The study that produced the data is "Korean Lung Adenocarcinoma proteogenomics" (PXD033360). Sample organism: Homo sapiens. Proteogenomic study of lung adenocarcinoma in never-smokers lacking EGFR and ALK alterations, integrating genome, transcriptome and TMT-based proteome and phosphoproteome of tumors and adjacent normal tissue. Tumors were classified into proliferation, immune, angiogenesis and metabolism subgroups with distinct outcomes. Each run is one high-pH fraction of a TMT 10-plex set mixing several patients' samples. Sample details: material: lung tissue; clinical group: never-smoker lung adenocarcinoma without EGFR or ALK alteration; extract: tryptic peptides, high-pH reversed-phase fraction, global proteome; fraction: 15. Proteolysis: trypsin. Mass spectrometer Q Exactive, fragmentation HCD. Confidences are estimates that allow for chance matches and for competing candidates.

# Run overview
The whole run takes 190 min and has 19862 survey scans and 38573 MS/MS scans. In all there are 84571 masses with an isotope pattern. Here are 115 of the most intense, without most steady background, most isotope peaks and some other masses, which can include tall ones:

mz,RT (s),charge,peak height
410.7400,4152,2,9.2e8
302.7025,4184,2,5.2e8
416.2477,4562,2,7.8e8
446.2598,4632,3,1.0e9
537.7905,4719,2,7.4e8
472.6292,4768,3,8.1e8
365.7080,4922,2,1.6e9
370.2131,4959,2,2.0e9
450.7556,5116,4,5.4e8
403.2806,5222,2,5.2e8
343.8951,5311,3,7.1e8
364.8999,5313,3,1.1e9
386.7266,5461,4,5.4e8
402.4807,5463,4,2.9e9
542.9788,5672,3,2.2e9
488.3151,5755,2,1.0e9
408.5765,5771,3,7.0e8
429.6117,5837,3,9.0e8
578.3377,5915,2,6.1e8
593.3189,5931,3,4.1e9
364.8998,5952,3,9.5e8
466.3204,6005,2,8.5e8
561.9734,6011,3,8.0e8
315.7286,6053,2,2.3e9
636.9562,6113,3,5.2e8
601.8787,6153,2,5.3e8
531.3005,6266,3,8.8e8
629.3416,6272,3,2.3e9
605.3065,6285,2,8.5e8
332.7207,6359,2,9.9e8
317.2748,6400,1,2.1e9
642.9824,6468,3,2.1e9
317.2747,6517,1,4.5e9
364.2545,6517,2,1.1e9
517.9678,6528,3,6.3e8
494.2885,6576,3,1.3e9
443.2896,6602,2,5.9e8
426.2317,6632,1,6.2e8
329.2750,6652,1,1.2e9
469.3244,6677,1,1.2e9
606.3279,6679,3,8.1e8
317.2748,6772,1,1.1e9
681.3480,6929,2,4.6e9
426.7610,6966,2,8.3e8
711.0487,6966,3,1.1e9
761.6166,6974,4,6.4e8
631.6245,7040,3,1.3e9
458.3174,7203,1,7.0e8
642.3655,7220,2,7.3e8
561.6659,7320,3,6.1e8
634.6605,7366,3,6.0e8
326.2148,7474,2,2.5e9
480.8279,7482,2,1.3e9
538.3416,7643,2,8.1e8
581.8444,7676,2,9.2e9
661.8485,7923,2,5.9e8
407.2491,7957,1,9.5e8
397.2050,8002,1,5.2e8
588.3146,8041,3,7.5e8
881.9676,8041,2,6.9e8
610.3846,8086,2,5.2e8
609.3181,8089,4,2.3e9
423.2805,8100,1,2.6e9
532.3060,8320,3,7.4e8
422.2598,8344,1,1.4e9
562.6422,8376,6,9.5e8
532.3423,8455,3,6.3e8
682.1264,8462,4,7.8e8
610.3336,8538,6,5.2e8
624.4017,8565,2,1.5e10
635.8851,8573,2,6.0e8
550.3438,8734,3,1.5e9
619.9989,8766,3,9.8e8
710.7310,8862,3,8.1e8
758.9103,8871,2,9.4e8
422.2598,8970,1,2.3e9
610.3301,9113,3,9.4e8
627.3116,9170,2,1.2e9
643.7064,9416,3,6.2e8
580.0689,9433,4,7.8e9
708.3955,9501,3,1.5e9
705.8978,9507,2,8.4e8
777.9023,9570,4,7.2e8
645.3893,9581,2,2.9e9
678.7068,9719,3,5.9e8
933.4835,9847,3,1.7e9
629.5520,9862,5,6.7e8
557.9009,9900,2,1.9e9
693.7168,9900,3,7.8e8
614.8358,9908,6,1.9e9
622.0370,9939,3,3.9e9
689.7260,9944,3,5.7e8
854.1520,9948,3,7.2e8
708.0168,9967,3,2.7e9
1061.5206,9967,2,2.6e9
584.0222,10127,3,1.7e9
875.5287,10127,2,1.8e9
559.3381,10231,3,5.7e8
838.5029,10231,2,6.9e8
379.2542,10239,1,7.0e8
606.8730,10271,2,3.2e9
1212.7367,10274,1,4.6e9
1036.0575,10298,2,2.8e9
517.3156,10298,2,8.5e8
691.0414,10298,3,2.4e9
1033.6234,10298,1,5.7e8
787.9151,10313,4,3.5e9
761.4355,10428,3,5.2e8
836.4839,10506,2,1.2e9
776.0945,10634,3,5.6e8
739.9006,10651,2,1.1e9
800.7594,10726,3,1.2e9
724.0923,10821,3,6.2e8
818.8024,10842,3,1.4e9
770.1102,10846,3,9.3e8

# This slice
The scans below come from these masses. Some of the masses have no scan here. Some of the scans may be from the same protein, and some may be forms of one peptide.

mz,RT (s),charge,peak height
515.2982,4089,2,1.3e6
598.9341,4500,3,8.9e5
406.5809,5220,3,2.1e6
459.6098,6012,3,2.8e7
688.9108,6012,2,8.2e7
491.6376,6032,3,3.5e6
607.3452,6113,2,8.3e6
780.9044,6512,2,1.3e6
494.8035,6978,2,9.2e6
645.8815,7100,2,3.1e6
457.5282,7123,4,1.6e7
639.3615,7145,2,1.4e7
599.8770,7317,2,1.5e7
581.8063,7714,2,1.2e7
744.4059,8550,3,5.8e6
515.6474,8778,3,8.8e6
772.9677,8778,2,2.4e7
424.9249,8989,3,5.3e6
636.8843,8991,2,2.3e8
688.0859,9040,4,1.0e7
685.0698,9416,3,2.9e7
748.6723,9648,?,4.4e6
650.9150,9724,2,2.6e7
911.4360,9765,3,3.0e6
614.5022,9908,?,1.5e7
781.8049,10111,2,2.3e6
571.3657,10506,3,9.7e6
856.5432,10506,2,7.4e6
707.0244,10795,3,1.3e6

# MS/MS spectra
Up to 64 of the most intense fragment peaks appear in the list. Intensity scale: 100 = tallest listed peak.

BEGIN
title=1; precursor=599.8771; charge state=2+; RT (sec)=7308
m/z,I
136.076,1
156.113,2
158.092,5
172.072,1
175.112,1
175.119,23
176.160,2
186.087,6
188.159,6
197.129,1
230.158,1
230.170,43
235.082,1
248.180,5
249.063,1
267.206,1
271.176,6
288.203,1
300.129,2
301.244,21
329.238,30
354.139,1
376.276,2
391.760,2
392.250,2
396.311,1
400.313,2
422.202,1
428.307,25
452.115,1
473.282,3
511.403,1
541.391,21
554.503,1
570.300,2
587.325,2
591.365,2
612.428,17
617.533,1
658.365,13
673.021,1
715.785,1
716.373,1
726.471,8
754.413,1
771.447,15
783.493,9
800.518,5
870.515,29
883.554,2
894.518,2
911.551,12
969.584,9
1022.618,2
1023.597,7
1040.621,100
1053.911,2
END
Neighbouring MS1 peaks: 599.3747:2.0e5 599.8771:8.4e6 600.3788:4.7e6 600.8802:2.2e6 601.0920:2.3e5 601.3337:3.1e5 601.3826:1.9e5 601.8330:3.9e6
Top candidate: [+229.1629]-VVLANGQIR, 99%
Interpreted peaks:
175.119: y1
288.203: y2
473.282: y4
587.325: y5
658.365: y6
771.447: y7
870.515: y8
329.238: b1
428.307: b2
541.391: b3
612.428: b4
726.471: b5
783.493: b6
911.551: b7
158.092: y1-NH3
271.176: y2-NH3
570.300: y5-NH3
754.413: y7-NH3
894.518: b7-NH3
301.244: a1
400.313: a2
883.554: a7
591.365: p-NH3(2+)
172.072: NG internal
186.087: AN internal
300.129: NGQ internal
230.170: tag ion

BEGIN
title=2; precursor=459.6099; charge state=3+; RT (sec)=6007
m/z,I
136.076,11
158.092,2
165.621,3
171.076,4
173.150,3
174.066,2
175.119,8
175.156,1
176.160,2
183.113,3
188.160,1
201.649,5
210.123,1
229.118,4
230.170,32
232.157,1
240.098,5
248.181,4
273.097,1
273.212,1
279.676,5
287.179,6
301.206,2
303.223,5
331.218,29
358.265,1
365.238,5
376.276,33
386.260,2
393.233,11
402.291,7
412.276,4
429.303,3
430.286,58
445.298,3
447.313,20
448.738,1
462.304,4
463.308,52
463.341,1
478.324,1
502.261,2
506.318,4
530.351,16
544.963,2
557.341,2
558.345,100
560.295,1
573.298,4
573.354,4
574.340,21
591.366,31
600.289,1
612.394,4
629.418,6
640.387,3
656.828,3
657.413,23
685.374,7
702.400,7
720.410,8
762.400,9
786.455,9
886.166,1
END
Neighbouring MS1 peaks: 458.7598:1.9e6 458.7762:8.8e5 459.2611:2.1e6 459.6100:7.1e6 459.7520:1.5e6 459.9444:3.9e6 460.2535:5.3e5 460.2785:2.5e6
Top candidate: [+229.1629]-TVQVEQSK[+229.1629], 99%
Interpreted peaks:
376.276: y1
463.308: y2
232.157: y2(2+)
591.366: y3
720.410: y4
331.218: b1
430.286: b2
558.345: b3
657.413: b4
786.455: b5
358.265: y1-H2O
445.298: y2-H2O
573.354: y3-H2O
574.340: y3-NH3
287.179: y3-H2O(2+)
702.400: y4-H2O
412.276: b2-H2O
640.387: b4-NH3
303.223: a1
402.291: a2
530.351: a3
629.418: a4
229.118: VE internal
230.170: tag ion

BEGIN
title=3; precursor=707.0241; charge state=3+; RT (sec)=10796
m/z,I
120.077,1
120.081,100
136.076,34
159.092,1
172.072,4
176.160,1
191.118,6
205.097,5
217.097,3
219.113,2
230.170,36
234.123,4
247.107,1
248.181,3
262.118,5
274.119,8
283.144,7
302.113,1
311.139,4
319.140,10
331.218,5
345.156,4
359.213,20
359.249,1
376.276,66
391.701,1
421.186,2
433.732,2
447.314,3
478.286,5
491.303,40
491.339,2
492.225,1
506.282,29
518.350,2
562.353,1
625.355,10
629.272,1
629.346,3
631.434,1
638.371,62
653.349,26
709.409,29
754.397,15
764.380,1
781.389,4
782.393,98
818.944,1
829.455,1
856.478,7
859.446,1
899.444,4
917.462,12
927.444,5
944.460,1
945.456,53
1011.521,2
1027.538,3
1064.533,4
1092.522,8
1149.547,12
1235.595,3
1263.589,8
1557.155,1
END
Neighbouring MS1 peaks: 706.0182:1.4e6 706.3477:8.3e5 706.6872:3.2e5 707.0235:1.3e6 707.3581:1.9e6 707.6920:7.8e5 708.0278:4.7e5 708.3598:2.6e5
Top candidate: [+229.1629]-EFFEYFGNFAFDK[+229.1629], 99%
Interpreted peaks:
376.276: y1
491.303: y2
638.371: y3
709.409: y4
856.478: y5
1027.538: y7
359.213: b1
506.282: b2
653.349: b3
782.393: b4
945.456: b5
1092.522: b6
1149.547: b7
1263.589: b8
359.249: y1-NH3
764.380: b4-H2O
927.444: b5-H2O
331.218: a1
478.286: a2
625.355: a3
754.397: a4
917.462: a5
1064.533: a6
1235.595: a8
172.072: GN internal
191.118: FA-CO internal
205.097: FG internal
219.113: FA internal
234.123: NF-CO internal
262.118: NF internal
283.144: YF-CO internal
311.139: YF internal
319.140: FGN internal
120.081: Imm-F
136.076: Imm-Y
230.170: tag ion

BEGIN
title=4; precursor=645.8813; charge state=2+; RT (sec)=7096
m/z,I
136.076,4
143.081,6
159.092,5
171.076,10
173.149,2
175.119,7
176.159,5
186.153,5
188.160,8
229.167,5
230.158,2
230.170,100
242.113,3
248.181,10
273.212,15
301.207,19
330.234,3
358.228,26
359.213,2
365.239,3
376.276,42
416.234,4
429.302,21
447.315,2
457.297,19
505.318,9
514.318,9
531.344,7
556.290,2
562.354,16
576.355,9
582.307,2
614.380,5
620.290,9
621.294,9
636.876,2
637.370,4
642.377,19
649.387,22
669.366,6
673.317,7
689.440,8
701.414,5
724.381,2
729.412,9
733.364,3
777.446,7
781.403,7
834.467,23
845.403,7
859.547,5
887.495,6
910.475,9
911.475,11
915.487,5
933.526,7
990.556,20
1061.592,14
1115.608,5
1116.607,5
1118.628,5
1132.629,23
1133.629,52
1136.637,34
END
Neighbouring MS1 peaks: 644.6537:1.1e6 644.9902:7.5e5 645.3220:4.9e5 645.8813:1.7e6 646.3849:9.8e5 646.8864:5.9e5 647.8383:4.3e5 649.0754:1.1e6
Top candidate: [+229.1629]-AGVGQSWK[+229.1629], 99%
Interpreted peaks:
376.276: y1
562.354: y2
649.387: y3
777.446: y4
834.467: y5
933.526: y6
990.556: y7
301.207: b1
358.228: b2
457.297: b3
514.318: b4
642.377: b5
729.412: b6
915.487: b7
273.212: a1
330.234: a2
429.302: a3
614.380: a5
701.414: a6
887.495: a7
636.876: p-H2O(2+)
637.370: p-NH3(2+)
159.092: Imm-W
230.170: tag ion

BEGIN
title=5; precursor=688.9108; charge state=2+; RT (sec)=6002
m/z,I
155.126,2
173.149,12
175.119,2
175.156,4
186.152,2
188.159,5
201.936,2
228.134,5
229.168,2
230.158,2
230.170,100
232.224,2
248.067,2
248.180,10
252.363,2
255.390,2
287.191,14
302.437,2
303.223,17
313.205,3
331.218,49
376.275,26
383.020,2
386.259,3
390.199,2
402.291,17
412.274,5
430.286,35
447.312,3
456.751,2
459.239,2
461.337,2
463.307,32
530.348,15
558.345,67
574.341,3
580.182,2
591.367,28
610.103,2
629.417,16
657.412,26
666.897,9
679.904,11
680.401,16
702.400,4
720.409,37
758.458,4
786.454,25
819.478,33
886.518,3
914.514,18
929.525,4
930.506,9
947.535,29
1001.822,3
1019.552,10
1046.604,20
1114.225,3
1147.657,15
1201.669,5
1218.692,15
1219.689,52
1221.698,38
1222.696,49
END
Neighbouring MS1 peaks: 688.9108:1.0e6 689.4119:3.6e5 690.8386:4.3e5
Same neutral mass as scan 2, in a different charge state and at about the same time. Recurring here: that scan's b2, b3, b4, b5, y1, y2, y3 and y4.
Top candidate: [+229.1629]-TVQVEQSK[+229.1629], 99%
Interpreted peaks:
376.275: y1
463.307: y2
591.367: y3
720.409: y4
819.478: y5
947.535: y6
1046.604: y7
331.218: b1
430.286: b2
558.345: b3
657.412: b4
786.454: b5
914.514: b6
574.341: y3-NH3
702.400: y4-H2O
929.525: y6-H2O
930.506: y6-NH3
412.274: b2-H2O
303.223: a1
402.291: a2
530.348: a3
629.417: a4
758.458: a5
886.518: a6
679.904: p-H2O(2+)
680.401: p-NH3(2+)
228.134: VQ internal
230.170: tag ion

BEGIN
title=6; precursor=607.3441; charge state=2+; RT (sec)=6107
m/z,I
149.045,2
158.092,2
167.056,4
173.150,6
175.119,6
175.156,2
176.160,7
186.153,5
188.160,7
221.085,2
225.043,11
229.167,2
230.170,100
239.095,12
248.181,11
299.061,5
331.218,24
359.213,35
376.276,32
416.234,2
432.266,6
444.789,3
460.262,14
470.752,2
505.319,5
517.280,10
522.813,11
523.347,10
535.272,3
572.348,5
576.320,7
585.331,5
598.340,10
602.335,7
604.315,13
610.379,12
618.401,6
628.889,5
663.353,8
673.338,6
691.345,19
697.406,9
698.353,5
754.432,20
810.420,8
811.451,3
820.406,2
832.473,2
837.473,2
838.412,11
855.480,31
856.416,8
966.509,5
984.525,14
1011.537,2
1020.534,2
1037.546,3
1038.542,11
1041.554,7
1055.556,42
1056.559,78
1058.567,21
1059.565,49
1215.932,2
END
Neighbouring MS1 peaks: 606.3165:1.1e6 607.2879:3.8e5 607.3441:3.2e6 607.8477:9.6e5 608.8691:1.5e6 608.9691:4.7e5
Top candidate: [+229.1629]-ETGSSFK[+229.1629], 99%
Interpreted peaks:
376.276: y1
523.347: y2
610.379: y3
697.406: y4
754.432: y5
855.480: y6
359.213: b1
460.262: b2
517.280: b3
604.315: b4
691.345: b5
838.412: b6
837.473: y6-H2O
673.338: b5-H2O
820.406: b6-H2O
331.218: a1
432.266: a2
576.320: a4
663.353: a5
810.420: a6
598.340: p-H2O(2+)
230.170: tag ion

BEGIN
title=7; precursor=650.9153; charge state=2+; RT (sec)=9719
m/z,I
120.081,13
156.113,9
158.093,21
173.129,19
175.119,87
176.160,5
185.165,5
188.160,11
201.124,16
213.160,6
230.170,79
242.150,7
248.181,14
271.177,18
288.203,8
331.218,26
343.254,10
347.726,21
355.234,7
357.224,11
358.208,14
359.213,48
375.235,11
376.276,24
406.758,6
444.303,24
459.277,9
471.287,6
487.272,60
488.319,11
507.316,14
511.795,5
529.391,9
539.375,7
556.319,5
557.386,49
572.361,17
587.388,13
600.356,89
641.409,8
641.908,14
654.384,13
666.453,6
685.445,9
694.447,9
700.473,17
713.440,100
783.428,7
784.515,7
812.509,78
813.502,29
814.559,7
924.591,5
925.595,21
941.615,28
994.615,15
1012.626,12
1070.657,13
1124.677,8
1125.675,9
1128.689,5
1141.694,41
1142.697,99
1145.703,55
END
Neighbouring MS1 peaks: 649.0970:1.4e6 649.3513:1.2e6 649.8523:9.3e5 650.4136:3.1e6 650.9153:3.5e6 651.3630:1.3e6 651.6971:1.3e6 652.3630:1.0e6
Top candidate: [+229.1629]-EQLLVLSLR as its M+1 isotope, 99%
Interpreted peaks:
175.119: y1
288.203: y2
375.235: y3
488.319: y4
587.388: y5
700.473: y6
941.615: y8
359.213: b1
487.272: b2
600.356: b3
713.440: b4
812.509: b5
925.595: b6
1012.626: b7
158.093: y1-NH3
271.177: y2-NH3
357.224: y3-H2O
358.208: y3-NH3
924.591: y8-NH3
994.615: b7-H2O
331.218: a1
459.277: a2
572.361: a3
685.445: a4
784.515: a5
641.409: p-H2O(2+)
173.129: LS-CO internal
185.165: LV-CO internal
201.124: LS internal
213.160: LV internal
242.150: QL internal
355.234: QLL internal
230.170: tag ion
641.908: p-H2O(2+)+i

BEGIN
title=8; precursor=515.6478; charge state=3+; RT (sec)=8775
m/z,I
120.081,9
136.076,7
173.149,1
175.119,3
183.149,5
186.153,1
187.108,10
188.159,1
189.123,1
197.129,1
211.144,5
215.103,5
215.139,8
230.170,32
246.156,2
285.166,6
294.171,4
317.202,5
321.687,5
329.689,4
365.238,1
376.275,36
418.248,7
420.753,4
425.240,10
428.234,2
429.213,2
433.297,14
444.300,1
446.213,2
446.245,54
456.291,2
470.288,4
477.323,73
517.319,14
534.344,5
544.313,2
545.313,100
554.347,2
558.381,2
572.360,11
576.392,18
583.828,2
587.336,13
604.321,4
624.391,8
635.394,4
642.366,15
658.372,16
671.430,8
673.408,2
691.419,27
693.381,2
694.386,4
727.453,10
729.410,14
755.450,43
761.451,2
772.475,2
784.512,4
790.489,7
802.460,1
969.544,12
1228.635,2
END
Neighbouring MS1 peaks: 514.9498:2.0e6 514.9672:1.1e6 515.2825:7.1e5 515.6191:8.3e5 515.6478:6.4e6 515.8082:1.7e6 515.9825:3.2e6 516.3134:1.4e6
Top candidate: [+229.1629]-SEVPLVDVTK[+229.1629], 99%
Interpreted peaks:
376.275: y1
477.323: y2
576.392: y3
691.419: y4
790.489: y5
317.202: b1
446.245: b2
545.313: b3
642.366: b4
755.450: b5
969.544: b7
558.381: y3-H2O
673.408: y4-H2O
772.475: y5-H2O
428.234: b2-H2O
418.248: a2
517.319: a3
727.453: a5
183.149: PL-CO internal
187.108: VD-CO internal
197.129: VP internal
211.144: PL internal
215.103: VD internal
425.240: PLVD internal
230.170: tag ion

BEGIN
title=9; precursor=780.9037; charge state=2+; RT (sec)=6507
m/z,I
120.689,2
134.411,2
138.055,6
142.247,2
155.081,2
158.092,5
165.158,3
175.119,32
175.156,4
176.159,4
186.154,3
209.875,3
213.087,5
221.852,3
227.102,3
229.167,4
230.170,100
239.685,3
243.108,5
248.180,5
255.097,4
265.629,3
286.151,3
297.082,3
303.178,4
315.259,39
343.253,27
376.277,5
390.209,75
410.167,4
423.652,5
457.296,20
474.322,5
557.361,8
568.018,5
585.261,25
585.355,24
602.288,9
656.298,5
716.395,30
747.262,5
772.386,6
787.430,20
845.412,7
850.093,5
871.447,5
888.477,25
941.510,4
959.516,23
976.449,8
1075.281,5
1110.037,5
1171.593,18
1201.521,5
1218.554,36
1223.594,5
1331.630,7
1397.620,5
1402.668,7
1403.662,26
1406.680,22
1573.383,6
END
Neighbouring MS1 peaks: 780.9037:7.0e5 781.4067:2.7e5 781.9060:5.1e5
Top candidate: [+229.1629]-INQMATAPDSQR, 99%
Interpreted peaks:
175.119: y1
303.178: y2
390.209: y3
602.288: y5
845.412: y8
976.449: y9
1218.554: y11
343.253: b1
457.296: b2
585.355: b3
716.395: b4
787.430: b5
888.477: b6
959.516: b7
1171.593: b9
158.092: y1-NH3
286.151: y2-NH3
585.261: y5-NH3
656.298: y6-NH3
1201.521: y11-NH3
871.447: b6-NH3
941.510: b7-H2O
315.259: a1
557.361: a3
772.386: p-NH3(2+)
213.087: PD internal
243.108: NQ internal
230.170: tag ion

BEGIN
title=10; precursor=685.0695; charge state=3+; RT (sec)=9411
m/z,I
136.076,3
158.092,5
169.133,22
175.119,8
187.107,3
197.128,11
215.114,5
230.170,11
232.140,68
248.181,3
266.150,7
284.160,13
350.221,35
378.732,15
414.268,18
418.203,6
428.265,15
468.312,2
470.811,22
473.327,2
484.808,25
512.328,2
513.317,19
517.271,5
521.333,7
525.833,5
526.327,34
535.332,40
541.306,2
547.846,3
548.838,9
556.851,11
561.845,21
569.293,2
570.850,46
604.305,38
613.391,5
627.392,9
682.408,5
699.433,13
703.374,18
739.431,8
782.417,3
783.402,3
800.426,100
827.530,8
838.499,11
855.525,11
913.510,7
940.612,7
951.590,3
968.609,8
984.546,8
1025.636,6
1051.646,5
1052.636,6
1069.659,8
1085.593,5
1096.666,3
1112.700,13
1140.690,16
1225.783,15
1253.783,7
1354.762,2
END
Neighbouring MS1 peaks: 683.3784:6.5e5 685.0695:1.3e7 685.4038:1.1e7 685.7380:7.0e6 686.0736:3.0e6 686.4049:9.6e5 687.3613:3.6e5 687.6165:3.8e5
Top candidate: [+229.1629]-VRVN[+0.9840]GVLTALPVSVADGR, 95%
Interpreted peaks:
175.119: y1
232.140: y2
418.203: y4
517.271: y5
604.305: y6
703.374: y7
800.426: y8
913.510: y9
984.546: y10
1085.593: y11
1354.762: y14
699.433: b4
350.221: b4(2+)
378.732: b5(2+)
855.525: b6
428.265: b6(2+)
968.609: b7
484.808: b7(2+)
1069.659: b8
535.332: b8(2+)
1140.690: b9
570.850: b9(2+)
1253.783: b10
627.392: b10(2+)
158.092: y1-NH3
215.114: y2-NH3
782.417: y8-H2O
783.402: y8-NH3
468.312: b2-NH3
682.408: b4-NH3
739.431: b5-NH3
838.499: b6-NH3
951.590: b7-NH3
1051.646: b8-H2O
1052.636: b8-NH3
526.327: b8-H2O(2+)
561.845: b9-H2O(2+)
827.530: a6
940.612: a7
1112.700: a9
1225.783: a10
169.133: PV-CO internal
187.107: VS internal
197.128: PV internal
266.150: PVS-H2O internal
284.160: PVS internal
569.293: PVSVAD internal
230.170: tag ion

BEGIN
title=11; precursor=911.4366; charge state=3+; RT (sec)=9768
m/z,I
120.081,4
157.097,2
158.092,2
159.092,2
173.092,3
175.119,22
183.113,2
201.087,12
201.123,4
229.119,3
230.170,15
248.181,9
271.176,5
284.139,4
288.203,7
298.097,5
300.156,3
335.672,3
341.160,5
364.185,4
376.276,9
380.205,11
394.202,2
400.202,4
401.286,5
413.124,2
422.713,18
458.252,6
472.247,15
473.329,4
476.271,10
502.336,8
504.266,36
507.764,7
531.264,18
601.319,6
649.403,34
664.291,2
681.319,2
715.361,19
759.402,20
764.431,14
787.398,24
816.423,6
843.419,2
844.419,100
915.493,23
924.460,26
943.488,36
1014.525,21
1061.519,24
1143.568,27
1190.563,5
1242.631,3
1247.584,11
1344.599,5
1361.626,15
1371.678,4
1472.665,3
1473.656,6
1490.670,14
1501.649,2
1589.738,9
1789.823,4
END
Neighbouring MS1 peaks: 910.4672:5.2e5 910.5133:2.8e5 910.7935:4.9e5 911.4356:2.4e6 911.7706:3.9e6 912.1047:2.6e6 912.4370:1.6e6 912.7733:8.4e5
Top candidate: [+229.1629]-Q[-17.0265]YPWGVAEVENGEHC[+57.0215]DFTILR, 75%
Interpreted peaks:
175.119: y1
288.203: y2
401.286: y3
502.336: y4
649.403: y5
764.431: y6
924.460: y7
1061.519: y8
531.264: y8(2+)
1190.563: y9
1247.584: y10
1361.626: y11
681.319: y11(2+)
1490.670: y12
1589.738: y13
1789.823: y15
504.266: b2
601.319: b3
787.398: b4
844.419: b5
943.488: b6
1014.525: b7
1143.568: b8
1242.631: b9
1371.678: b10
158.092: y1-NH3
271.176: y2-NH3
1344.599: y11-NH3
1472.665: y12-H2O
1473.656: y12-NH3
476.271: a2
759.402: a4
816.423: a5
915.493: a6
157.097: GV internal
173.092: AE-CO internal
201.087: AE internal
201.123: EV-CO internal
229.119: EV internal
284.139: PW internal
298.097: HC[+57.0215] internal
300.156: VAE internal
341.160: PWG internal
413.124: HC[+57.0215]D internal
120.081: Imm-F
159.092: Imm-W
230.170: tag ion

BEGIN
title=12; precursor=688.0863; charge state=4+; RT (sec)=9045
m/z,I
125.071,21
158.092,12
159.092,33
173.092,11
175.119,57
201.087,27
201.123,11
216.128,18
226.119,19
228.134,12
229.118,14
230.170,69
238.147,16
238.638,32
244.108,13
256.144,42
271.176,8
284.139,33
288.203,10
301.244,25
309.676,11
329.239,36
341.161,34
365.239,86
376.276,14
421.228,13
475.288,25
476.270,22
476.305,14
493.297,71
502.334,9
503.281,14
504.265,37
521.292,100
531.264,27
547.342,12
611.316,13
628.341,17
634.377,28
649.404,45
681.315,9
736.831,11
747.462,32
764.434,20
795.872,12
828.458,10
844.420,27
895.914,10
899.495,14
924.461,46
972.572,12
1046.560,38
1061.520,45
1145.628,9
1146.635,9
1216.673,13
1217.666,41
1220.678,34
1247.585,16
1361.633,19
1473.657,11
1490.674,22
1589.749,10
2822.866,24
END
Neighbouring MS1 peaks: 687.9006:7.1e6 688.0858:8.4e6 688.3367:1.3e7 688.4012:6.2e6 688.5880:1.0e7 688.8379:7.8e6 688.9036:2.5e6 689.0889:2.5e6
Top candidate: [+229.1629]-QYPWGVAEVENGEHC[+57.0215]DFTILR, 99%
Interpreted peaks:
175.119: y1
288.203: y2
502.334: y4
649.404: y5
764.434: y6
924.461: y7
1061.520: y8
531.264: y8(2+)
1247.585: y10
1361.633: y11
681.315: y11(2+)
1490.674: y12
1589.749: y13
521.292: b2
158.092: y1-NH3
271.176: y2-NH3
1473.657: y12-NH3
736.831: y12-H2O(2+)
503.281: b2-H2O
504.265: b2-NH3
844.420: b5-NH3
493.297: a2
173.092: AE-CO internal
201.087: AE internal
201.123: EV-CO internal
228.134: GVA internal
229.118: EV internal
244.108: WG internal
256.144: PW-CO internal
284.139: PW internal
341.161: PWG internal
159.092: Imm-W
230.170: tag ion
Looks chimeric with: [+229.1629]-VFASLPQVER (2+, m/z 687.90): b2 476.305, b3 547.342, y5 628.341, b4 634.377, b5 747.462, y7 828.458, y8 899.495, b7 972.572, y9 1046.560

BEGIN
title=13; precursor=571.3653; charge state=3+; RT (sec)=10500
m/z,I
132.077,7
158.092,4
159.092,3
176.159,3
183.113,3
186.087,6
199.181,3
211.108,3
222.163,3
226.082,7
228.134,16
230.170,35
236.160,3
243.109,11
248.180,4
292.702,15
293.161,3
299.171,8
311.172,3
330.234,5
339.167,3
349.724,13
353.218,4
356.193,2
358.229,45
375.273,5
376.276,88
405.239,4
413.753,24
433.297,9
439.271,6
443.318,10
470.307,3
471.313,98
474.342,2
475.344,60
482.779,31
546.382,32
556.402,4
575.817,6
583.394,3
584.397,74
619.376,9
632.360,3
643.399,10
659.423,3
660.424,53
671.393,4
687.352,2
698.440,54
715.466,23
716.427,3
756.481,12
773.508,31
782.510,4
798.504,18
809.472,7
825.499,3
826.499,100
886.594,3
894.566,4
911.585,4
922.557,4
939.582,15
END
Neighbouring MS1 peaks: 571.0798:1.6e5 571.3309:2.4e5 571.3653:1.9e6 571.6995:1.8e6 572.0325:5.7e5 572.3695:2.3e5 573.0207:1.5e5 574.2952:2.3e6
Top candidate: [+229.1629]-QLLNQILNAVK[+229.1629], 99%
Interpreted peaks:
376.276: y1
475.344: y2
546.382: y3
660.424: y4
773.508: y5
886.594: y6
358.229: b1
471.313: b2
584.397: b3
698.440: b4
826.499: b5
939.582: b6
643.399: y4-NH3
756.481: y5-NH3
809.472: b5-NH3
922.557: b6-NH3
330.234: a1
443.318: a2
556.402: a3
798.504: a5
911.585: a6
158.092: NA-CO internal
186.087: NA internal
228.134: LN internal
243.109: NQ internal
299.171: LNA internal
356.193: LNQ internal
230.170: tag ion

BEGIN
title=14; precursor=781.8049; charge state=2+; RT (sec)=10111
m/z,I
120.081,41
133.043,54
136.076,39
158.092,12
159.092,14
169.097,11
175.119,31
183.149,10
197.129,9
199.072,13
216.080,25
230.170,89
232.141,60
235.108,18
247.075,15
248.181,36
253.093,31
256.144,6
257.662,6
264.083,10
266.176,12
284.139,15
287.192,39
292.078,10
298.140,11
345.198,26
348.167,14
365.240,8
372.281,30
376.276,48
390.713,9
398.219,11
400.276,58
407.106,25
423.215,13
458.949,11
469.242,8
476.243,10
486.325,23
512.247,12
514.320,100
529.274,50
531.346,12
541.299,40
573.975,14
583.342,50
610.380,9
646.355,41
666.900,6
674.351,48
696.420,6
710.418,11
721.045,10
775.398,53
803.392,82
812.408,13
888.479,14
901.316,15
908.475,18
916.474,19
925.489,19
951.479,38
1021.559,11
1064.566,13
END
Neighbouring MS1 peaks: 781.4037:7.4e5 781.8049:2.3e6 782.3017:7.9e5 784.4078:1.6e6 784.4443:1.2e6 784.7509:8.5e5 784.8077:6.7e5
Top candidate: unidentified

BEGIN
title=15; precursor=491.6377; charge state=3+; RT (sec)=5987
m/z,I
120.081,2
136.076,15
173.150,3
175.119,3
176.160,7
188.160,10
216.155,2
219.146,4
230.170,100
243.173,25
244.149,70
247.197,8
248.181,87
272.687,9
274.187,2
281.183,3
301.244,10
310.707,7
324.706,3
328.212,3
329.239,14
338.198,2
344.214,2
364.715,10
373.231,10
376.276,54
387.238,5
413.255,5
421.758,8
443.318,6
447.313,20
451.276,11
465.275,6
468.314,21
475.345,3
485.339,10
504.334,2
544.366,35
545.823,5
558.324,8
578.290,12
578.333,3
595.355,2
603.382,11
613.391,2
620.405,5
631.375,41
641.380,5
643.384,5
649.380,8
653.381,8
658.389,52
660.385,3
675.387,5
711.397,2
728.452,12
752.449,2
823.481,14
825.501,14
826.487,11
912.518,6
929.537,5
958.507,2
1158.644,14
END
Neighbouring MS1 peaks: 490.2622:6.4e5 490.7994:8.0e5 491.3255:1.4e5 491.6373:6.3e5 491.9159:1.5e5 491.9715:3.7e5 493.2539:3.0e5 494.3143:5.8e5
Top candidate: [+229.1629]-VRYPPSPAK[+229.1629], 99%
Interpreted peaks:
376.276: y1
447.313: y2
544.366: y3
272.687: y3(2+)
728.452: y5
825.501: y6
413.255: y6(2+)
329.239: b1
485.339: b2
243.173: b2(2+)
324.706: b3(2+)
373.231: b4(2+)
421.758: b5(2+)
929.537: b6
465.275: b6(2+)
613.391: y4-H2O
468.314: b2-NH3
631.375: b3-NH3
364.715: b4-NH3(2+)
912.518: b6-NH3
301.244: a1
620.405: a3
136.076: Imm-Y
230.170: tag ion

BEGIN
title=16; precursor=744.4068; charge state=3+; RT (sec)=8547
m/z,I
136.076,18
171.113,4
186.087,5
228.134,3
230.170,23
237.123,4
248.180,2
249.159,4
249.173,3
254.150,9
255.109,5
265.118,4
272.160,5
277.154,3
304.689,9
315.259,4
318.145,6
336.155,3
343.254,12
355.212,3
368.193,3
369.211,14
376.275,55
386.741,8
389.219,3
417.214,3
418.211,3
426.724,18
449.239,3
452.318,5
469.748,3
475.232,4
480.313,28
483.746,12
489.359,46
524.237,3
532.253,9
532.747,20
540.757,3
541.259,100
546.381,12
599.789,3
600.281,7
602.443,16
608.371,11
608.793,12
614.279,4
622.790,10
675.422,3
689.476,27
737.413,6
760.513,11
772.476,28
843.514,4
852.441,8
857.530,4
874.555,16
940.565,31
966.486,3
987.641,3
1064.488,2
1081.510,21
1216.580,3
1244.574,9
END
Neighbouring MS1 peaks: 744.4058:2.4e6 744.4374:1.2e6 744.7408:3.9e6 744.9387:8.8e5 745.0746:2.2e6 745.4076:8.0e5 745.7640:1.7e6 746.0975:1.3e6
Top candidate: [+229.1629]-LHQEDNDYINASLIK[+229.1629], 99%
Interpreted peaks:
376.275: y1
489.359: y2
602.443: y3
689.476: y4
760.513: y5
874.555: y6
987.641: y7
343.254: b1
480.313: b2
608.371: b3
304.689: b3(2+)
737.413: b4
369.211: b4(2+)
852.441: b5
426.724: b5(2+)
966.486: b6
483.746: b6(2+)
1081.510: b7
541.259: b7(2+)
1244.574: b8
622.790: b8(2+)
857.530: y6-NH3
418.211: b5-NH3(2+)
475.232: b6-NH3(2+)
1064.488: b7-NH3
532.253: b7-H2O(2+)
532.747: b7-NH3(2+)
614.279: b8-NH3(2+)
315.259: a1
452.318: a2
1216.580: a8
186.087: NA internal
228.134: IN internal
249.159: YI-CO internal
254.150: ASL-H2O internal
272.160: ASL internal
277.154: YI internal
136.076: Imm-Y
230.170: tag ion

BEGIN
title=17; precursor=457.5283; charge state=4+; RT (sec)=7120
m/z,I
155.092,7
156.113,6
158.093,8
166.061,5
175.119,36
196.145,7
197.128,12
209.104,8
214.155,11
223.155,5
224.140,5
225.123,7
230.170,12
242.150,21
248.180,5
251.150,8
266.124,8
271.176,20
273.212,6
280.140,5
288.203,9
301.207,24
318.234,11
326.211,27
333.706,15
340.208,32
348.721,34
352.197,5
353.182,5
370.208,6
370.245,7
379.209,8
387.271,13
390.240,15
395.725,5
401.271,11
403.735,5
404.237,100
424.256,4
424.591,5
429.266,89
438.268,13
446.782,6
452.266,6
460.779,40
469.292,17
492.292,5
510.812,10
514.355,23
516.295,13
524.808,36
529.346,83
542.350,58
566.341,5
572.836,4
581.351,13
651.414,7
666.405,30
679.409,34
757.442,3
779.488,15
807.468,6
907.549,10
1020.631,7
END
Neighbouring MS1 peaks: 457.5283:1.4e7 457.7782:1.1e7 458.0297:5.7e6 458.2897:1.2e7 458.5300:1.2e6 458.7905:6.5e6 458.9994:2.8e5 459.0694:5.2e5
Top candidate: [+229.1629]-AQLHQLQLHAAVLR, 99%
Interpreted peaks:
175.119: y1
288.203: y2
387.271: y3
529.346: y5
666.405: y6
333.706: y6(2+)
779.488: y7
907.549: y8
1020.631: y9
301.207: b1
429.266: b2
542.350: b3
679.409: b4
340.208: b4(2+)
807.468: b5
404.237: b5(2+)
460.779: b6(2+)
524.808: b7(2+)
581.351: b8(2+)
158.093: y1-NH3
271.176: y2-NH3
370.245: y3-NH3
566.341: y10-NH3(2+)
395.725: b5-NH3(2+)
452.266: b6-NH3(2+)
516.295: b7-NH3(2+)
572.836: b8-NH3(2+)
273.212: a1
401.271: a2
514.355: a3
651.414: a4
209.104: HA internal
214.155: QL-CO internal
223.155: LH-CO internal
242.150: QL internal
251.150: LH internal
266.124: HQ internal
280.140: HAA internal
370.208: QLQ internal
379.209: QLH internal
492.292: LHQL internal
230.170: tag ion

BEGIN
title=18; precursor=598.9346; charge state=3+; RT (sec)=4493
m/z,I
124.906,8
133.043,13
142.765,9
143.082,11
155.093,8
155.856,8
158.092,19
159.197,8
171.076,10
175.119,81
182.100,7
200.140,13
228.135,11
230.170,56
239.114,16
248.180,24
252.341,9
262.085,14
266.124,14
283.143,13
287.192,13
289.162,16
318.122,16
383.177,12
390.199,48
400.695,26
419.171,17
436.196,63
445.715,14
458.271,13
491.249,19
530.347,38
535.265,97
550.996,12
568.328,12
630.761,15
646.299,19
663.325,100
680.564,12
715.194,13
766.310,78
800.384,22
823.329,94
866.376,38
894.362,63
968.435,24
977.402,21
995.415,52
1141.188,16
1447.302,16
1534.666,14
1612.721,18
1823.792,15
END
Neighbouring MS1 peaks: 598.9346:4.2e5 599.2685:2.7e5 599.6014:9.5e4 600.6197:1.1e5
Top candidate: [+229.1629]-C[+57.0215]TC[+57.0215]N[+0.9840]GATHQVTC[+57.0215]R, 99%
Interpreted peaks:
175.119: y1
436.196: y3
535.265: y4
663.325: y5
800.384: y6
400.695: y6(2+)
390.199: b1
491.249: b2
766.310: b4
823.329: b5
894.362: b6
995.415: b7
630.761: b9(2+)
158.092: y1-NH3
318.122: y2-NH3
419.171: y3-NH3
646.299: y5-NH3
977.402: b7-H2O
866.376: a6
200.140: QV-CO internal
228.135: QV internal
239.114: TH internal
262.085: TC[+57.0215] internal
266.124: HQ internal
133.043: Imm-C(cam)
230.170: tag ion

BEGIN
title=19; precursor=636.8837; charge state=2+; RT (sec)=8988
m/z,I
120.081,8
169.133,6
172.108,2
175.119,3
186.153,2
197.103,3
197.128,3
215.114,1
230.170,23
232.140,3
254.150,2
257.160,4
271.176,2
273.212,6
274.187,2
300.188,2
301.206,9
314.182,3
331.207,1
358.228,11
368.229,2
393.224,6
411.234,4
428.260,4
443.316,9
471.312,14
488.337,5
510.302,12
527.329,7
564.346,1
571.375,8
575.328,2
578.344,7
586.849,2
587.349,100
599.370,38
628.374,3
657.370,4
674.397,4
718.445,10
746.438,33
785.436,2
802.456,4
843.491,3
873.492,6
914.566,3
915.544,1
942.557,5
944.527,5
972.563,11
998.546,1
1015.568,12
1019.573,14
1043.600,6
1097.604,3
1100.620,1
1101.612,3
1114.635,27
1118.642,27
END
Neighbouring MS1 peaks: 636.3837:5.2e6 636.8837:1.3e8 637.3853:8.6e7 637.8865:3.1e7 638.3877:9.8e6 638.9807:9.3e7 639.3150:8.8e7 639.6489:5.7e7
Top candidate: [+229.1629]-AGLQFPVGRV, 99%
Interpreted peaks:
274.187: y2
331.207: y3
527.329: y5
674.397: y6
802.456: y7
915.544: y8
972.563: y9
301.206: b1
358.228: b2
471.312: b3
599.370: b4
746.438: b5
843.491: b6
942.557: b7
578.344: b9(2+)
257.160: y2-NH3
314.182: y3-NH3
510.302: y5-NH3
657.370: y6-NH3
785.436: y7-NH3
273.212: a1
443.316: a3
571.375: a4
718.445: a5
914.566: a7
628.374: p-NH3(2+)
169.133: PV-CO internal
197.128: PV internal
254.150: PVG internal
120.081: Imm-F
230.170: tag ion

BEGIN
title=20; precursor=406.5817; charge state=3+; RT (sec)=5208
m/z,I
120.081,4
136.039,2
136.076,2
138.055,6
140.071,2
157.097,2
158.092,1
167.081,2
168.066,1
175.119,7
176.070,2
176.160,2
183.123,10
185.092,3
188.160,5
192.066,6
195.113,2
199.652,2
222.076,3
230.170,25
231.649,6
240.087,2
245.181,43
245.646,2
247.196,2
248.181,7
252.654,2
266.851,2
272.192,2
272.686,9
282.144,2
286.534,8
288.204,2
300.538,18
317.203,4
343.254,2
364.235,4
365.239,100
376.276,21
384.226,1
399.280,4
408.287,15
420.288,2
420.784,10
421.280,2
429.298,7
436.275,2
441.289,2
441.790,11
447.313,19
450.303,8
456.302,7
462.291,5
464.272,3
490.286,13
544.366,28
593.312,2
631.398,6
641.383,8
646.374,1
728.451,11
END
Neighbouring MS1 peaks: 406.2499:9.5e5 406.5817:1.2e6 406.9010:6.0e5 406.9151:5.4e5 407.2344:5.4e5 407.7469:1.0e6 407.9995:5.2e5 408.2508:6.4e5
Relative to scan 15, the neutral mass is about 255.17 Da lighter. Shared peaks include scan 15's y1, y2, y3, y3(2+) and y5.
Top candidate: [+229.1629]-YPPSPAK[+229.1629], 98%
Interpreted peaks:
376.276: y1
447.313: y2
544.366: y3
272.686: y3(2+)
631.398: y4
728.451: y5
490.286: b2
365.239: a1
462.291: a2
157.097: PS-CO internal
167.081: PS-H2O internal
185.092: PS internal
195.113: PP internal
282.144: PPS internal
136.076: Imm-Y
230.170: tag ion

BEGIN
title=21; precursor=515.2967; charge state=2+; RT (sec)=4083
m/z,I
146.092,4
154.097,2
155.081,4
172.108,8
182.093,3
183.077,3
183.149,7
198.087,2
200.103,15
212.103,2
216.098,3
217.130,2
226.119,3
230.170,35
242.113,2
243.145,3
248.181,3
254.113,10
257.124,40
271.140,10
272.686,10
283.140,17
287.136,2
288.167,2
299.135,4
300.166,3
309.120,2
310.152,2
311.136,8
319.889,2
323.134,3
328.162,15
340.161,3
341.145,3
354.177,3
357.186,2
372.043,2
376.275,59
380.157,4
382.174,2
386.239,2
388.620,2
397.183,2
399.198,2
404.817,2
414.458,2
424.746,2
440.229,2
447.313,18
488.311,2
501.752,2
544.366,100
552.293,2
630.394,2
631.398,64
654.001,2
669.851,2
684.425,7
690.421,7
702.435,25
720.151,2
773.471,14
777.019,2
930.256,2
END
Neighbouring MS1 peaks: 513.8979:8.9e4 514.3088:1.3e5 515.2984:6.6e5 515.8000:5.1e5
Top candidate: GAQAASPAK[+229.1629], 99%
Interpreted peaks:
376.275: y1
447.313: y2
544.366: y3
631.398: y4
702.435: y5
773.471: y6
257.124: b3
328.162: b4
399.198: b5
684.425: y5-H2O
310.152: b4-H2O
311.136: b4-NH3
382.174: b5-NH3
300.166: a4
172.108: AQ-CO internal
200.103: AQ internal
271.140: AQA internal
230.170: tag ion

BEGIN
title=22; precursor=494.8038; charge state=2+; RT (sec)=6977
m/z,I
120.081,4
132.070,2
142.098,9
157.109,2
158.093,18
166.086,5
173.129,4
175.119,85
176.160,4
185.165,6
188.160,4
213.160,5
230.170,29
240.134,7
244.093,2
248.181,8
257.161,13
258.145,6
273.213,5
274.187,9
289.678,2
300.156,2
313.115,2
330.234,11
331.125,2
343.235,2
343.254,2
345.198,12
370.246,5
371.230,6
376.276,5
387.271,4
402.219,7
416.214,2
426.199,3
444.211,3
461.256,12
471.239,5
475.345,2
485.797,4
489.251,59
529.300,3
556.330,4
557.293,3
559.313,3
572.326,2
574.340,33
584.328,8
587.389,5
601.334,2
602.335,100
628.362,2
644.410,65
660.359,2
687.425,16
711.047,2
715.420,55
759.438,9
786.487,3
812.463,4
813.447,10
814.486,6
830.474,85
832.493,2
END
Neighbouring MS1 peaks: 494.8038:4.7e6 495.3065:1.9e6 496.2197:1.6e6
Top candidate: [+229.1629]-DGSLLVR, 99%
Interpreted peaks:
175.119: y1
274.187: y2
387.271: y3
587.389: y5
644.410: y6
345.198: b1
402.219: b2
489.251: b3
602.335: b4
715.420: b5
814.486: b6
157.109: y1-H2O
158.093: y1-NH3
257.161: y2-NH3
370.246: y3-NH3
471.239: b3-H2O
584.328: b4-H2O
461.256: a3
574.340: a4
687.425: a5
485.797: p-H2O(2+)
185.165: LV-CO internal
213.160: LV internal
240.134: GSL-H2O internal
258.145: GSL internal
371.230: GSLL internal
230.170: tag ion

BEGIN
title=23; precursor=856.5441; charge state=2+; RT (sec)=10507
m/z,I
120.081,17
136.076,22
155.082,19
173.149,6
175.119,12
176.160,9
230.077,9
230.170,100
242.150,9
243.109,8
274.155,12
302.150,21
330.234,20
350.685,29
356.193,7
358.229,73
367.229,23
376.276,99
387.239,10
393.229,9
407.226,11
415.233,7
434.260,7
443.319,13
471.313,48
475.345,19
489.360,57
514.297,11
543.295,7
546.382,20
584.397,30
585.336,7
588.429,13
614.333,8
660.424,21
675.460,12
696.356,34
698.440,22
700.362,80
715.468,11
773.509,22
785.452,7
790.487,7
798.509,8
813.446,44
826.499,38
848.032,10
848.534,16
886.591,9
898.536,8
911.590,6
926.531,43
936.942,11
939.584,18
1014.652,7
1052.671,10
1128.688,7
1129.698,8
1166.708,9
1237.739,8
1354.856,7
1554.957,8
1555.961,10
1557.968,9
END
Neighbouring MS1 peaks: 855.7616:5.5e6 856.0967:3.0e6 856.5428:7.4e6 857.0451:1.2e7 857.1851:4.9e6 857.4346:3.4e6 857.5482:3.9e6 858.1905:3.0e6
Same neutral mass as scan 13, at another charge and at about the same time. The peaks in common include scan 13's b5, b6, y1, y2, y3, y4, y5 and y6.
Top candidate: [+229.1629]-QLLNQILNAVK[+229.1629], 99%
Interpreted peaks:
376.276: y1
475.345: y2
546.382: y3
660.424: y4
773.509: y5
886.591: y6
1014.652: y7
1128.688: y8
1354.856: y10
358.229: b1
471.313: b2
584.397: b3
698.440: b4
826.499: b5
939.584: b6
1052.671: b7
1166.708: b8
1237.739: b9
330.234: a1
443.319: a2
798.509: a5
911.590: a6
848.032: p-NH3(2+)
356.193: LNQ internal
230.170: tag ion
848.534: p-NH3(2+)+i
1129.698: y8+i

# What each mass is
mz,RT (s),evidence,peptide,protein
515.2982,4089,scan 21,GAQAASPAK[+229.1629],PTPN1
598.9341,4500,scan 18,[+229.1629]-C[+57.0215]TC[+57.0215]N[+0.9840]GATHQVTC[+57.0215]R,FCGBP
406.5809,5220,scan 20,[+229.1629]-YPPSPAK[+229.1629],ALDH3A1
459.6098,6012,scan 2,[+229.1629]-TVQVEQSK[+229.1629],SEPTIN7
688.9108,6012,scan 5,[+229.1629]-TVQVEQSK[+229.1629],SEPTIN7
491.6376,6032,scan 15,[+229.1629]-VRYPPSPAK[+229.1629],ALDH3A1
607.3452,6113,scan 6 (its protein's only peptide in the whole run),[+229.1629]-ETGSSFK[+229.1629],INPP4B (rests on one peptide)
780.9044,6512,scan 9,[+229.1629]-INQMATAPDSQR,SMC3
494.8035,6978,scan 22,[+229.1629]-DGSLLVR,FCGBP
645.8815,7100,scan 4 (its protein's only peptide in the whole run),[+229.1629]-AGVGQSWK[+229.1629],F3 (rests on one peptide)
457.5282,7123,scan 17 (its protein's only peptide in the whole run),[+229.1629]-AQLHQLQLHAAVLR,TCIRG1 (rests on one peptide)
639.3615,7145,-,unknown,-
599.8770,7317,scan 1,[+229.1629]-VVLANGQIR,FCGBP
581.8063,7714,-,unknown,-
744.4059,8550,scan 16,[+229.1629]-LHQEDNDYINASLIK[+229.1629],PTPN1
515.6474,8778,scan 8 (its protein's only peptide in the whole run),[+229.1629]-SEVPLVDVTK[+229.1629],MYO1B (rests on one peptide)
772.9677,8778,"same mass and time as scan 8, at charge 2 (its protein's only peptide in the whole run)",[+229.1629]-SEVPLVDVTK[+229.1629],MYO1B (rests on one peptide)
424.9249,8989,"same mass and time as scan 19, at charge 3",[+229.1629]-AGLQFPVGRV,H2AC4 (or a close relative)
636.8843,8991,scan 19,[+229.1629]-AGLQFPVGRV,H2AC4 (or a close relative)
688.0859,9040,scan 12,[+229.1629]-QYPWGVAEVENGEHC[+57.0215]DFTILR,SEPTIN7
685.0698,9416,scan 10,[+229.1629]-VRVN[+0.9840]GVLTALPVSVADGR,FCGBP
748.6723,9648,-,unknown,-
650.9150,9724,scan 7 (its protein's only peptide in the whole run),[+229.1629]-EQLLVLSLR as its M+1 isotope,INPP4B (rests on one peptide)
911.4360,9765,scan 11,[+229.1629]-Q[-17.0265]YPWGVAEVENGEHC[+57.0215]DFTILR (uncertain),"SEPTIN7, if the peptide is right"
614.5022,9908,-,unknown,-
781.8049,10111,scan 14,unknown,-
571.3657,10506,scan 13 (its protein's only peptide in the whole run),[+229.1629]-QLLNQILNAVK[+229.1629],ARFGEF3 (rests on one peptide)
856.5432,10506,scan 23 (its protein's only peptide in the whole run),[+229.1629]-QLLNQILNAVK[+229.1629],ARFGEF3 (rests on one peptide)
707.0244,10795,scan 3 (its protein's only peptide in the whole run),[+229.1629]-EFFEYFGNFAFDK[+229.1629],MTPAP (rests on one peptide)

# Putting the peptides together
- Scans 1, 10, 18 and 22: 4 peptides of IgGFc-binding protein (FCGBP, Q9Y6R7). These scans cover residues 824-836, 1340-1348, 1754-1771 and 5335-5341 of its 5405 residues.
- Scans 2, 5 and 12: 2 peptides of Septin-7 (SEPTIN7, Q16181). These scans cover residues 90-97 and 266-286 of its 437 residues. Scan 11 may belong here too.
- Scans 6 and 7: 2 peptides of Inositol polyphosphate 4-phosphatase type II (INPP4B, O15327). These scans cover residues 160-168 and 321-327 of its 924 residues.
- Scans 15 and 20: 2 peptides of Aldehyde dehydrogenase, dimeric NADP-preferring (ALDH3A1, P30838). These scans cover residues 441-449 of its 453 residues.
- Scans 16 and 21: 2 peptides of Tyrosine-protein phosphatase non-receptor type 1 (PTPN1, P18031). These scans cover residues 59-73 and 381-389 of its 435 residues.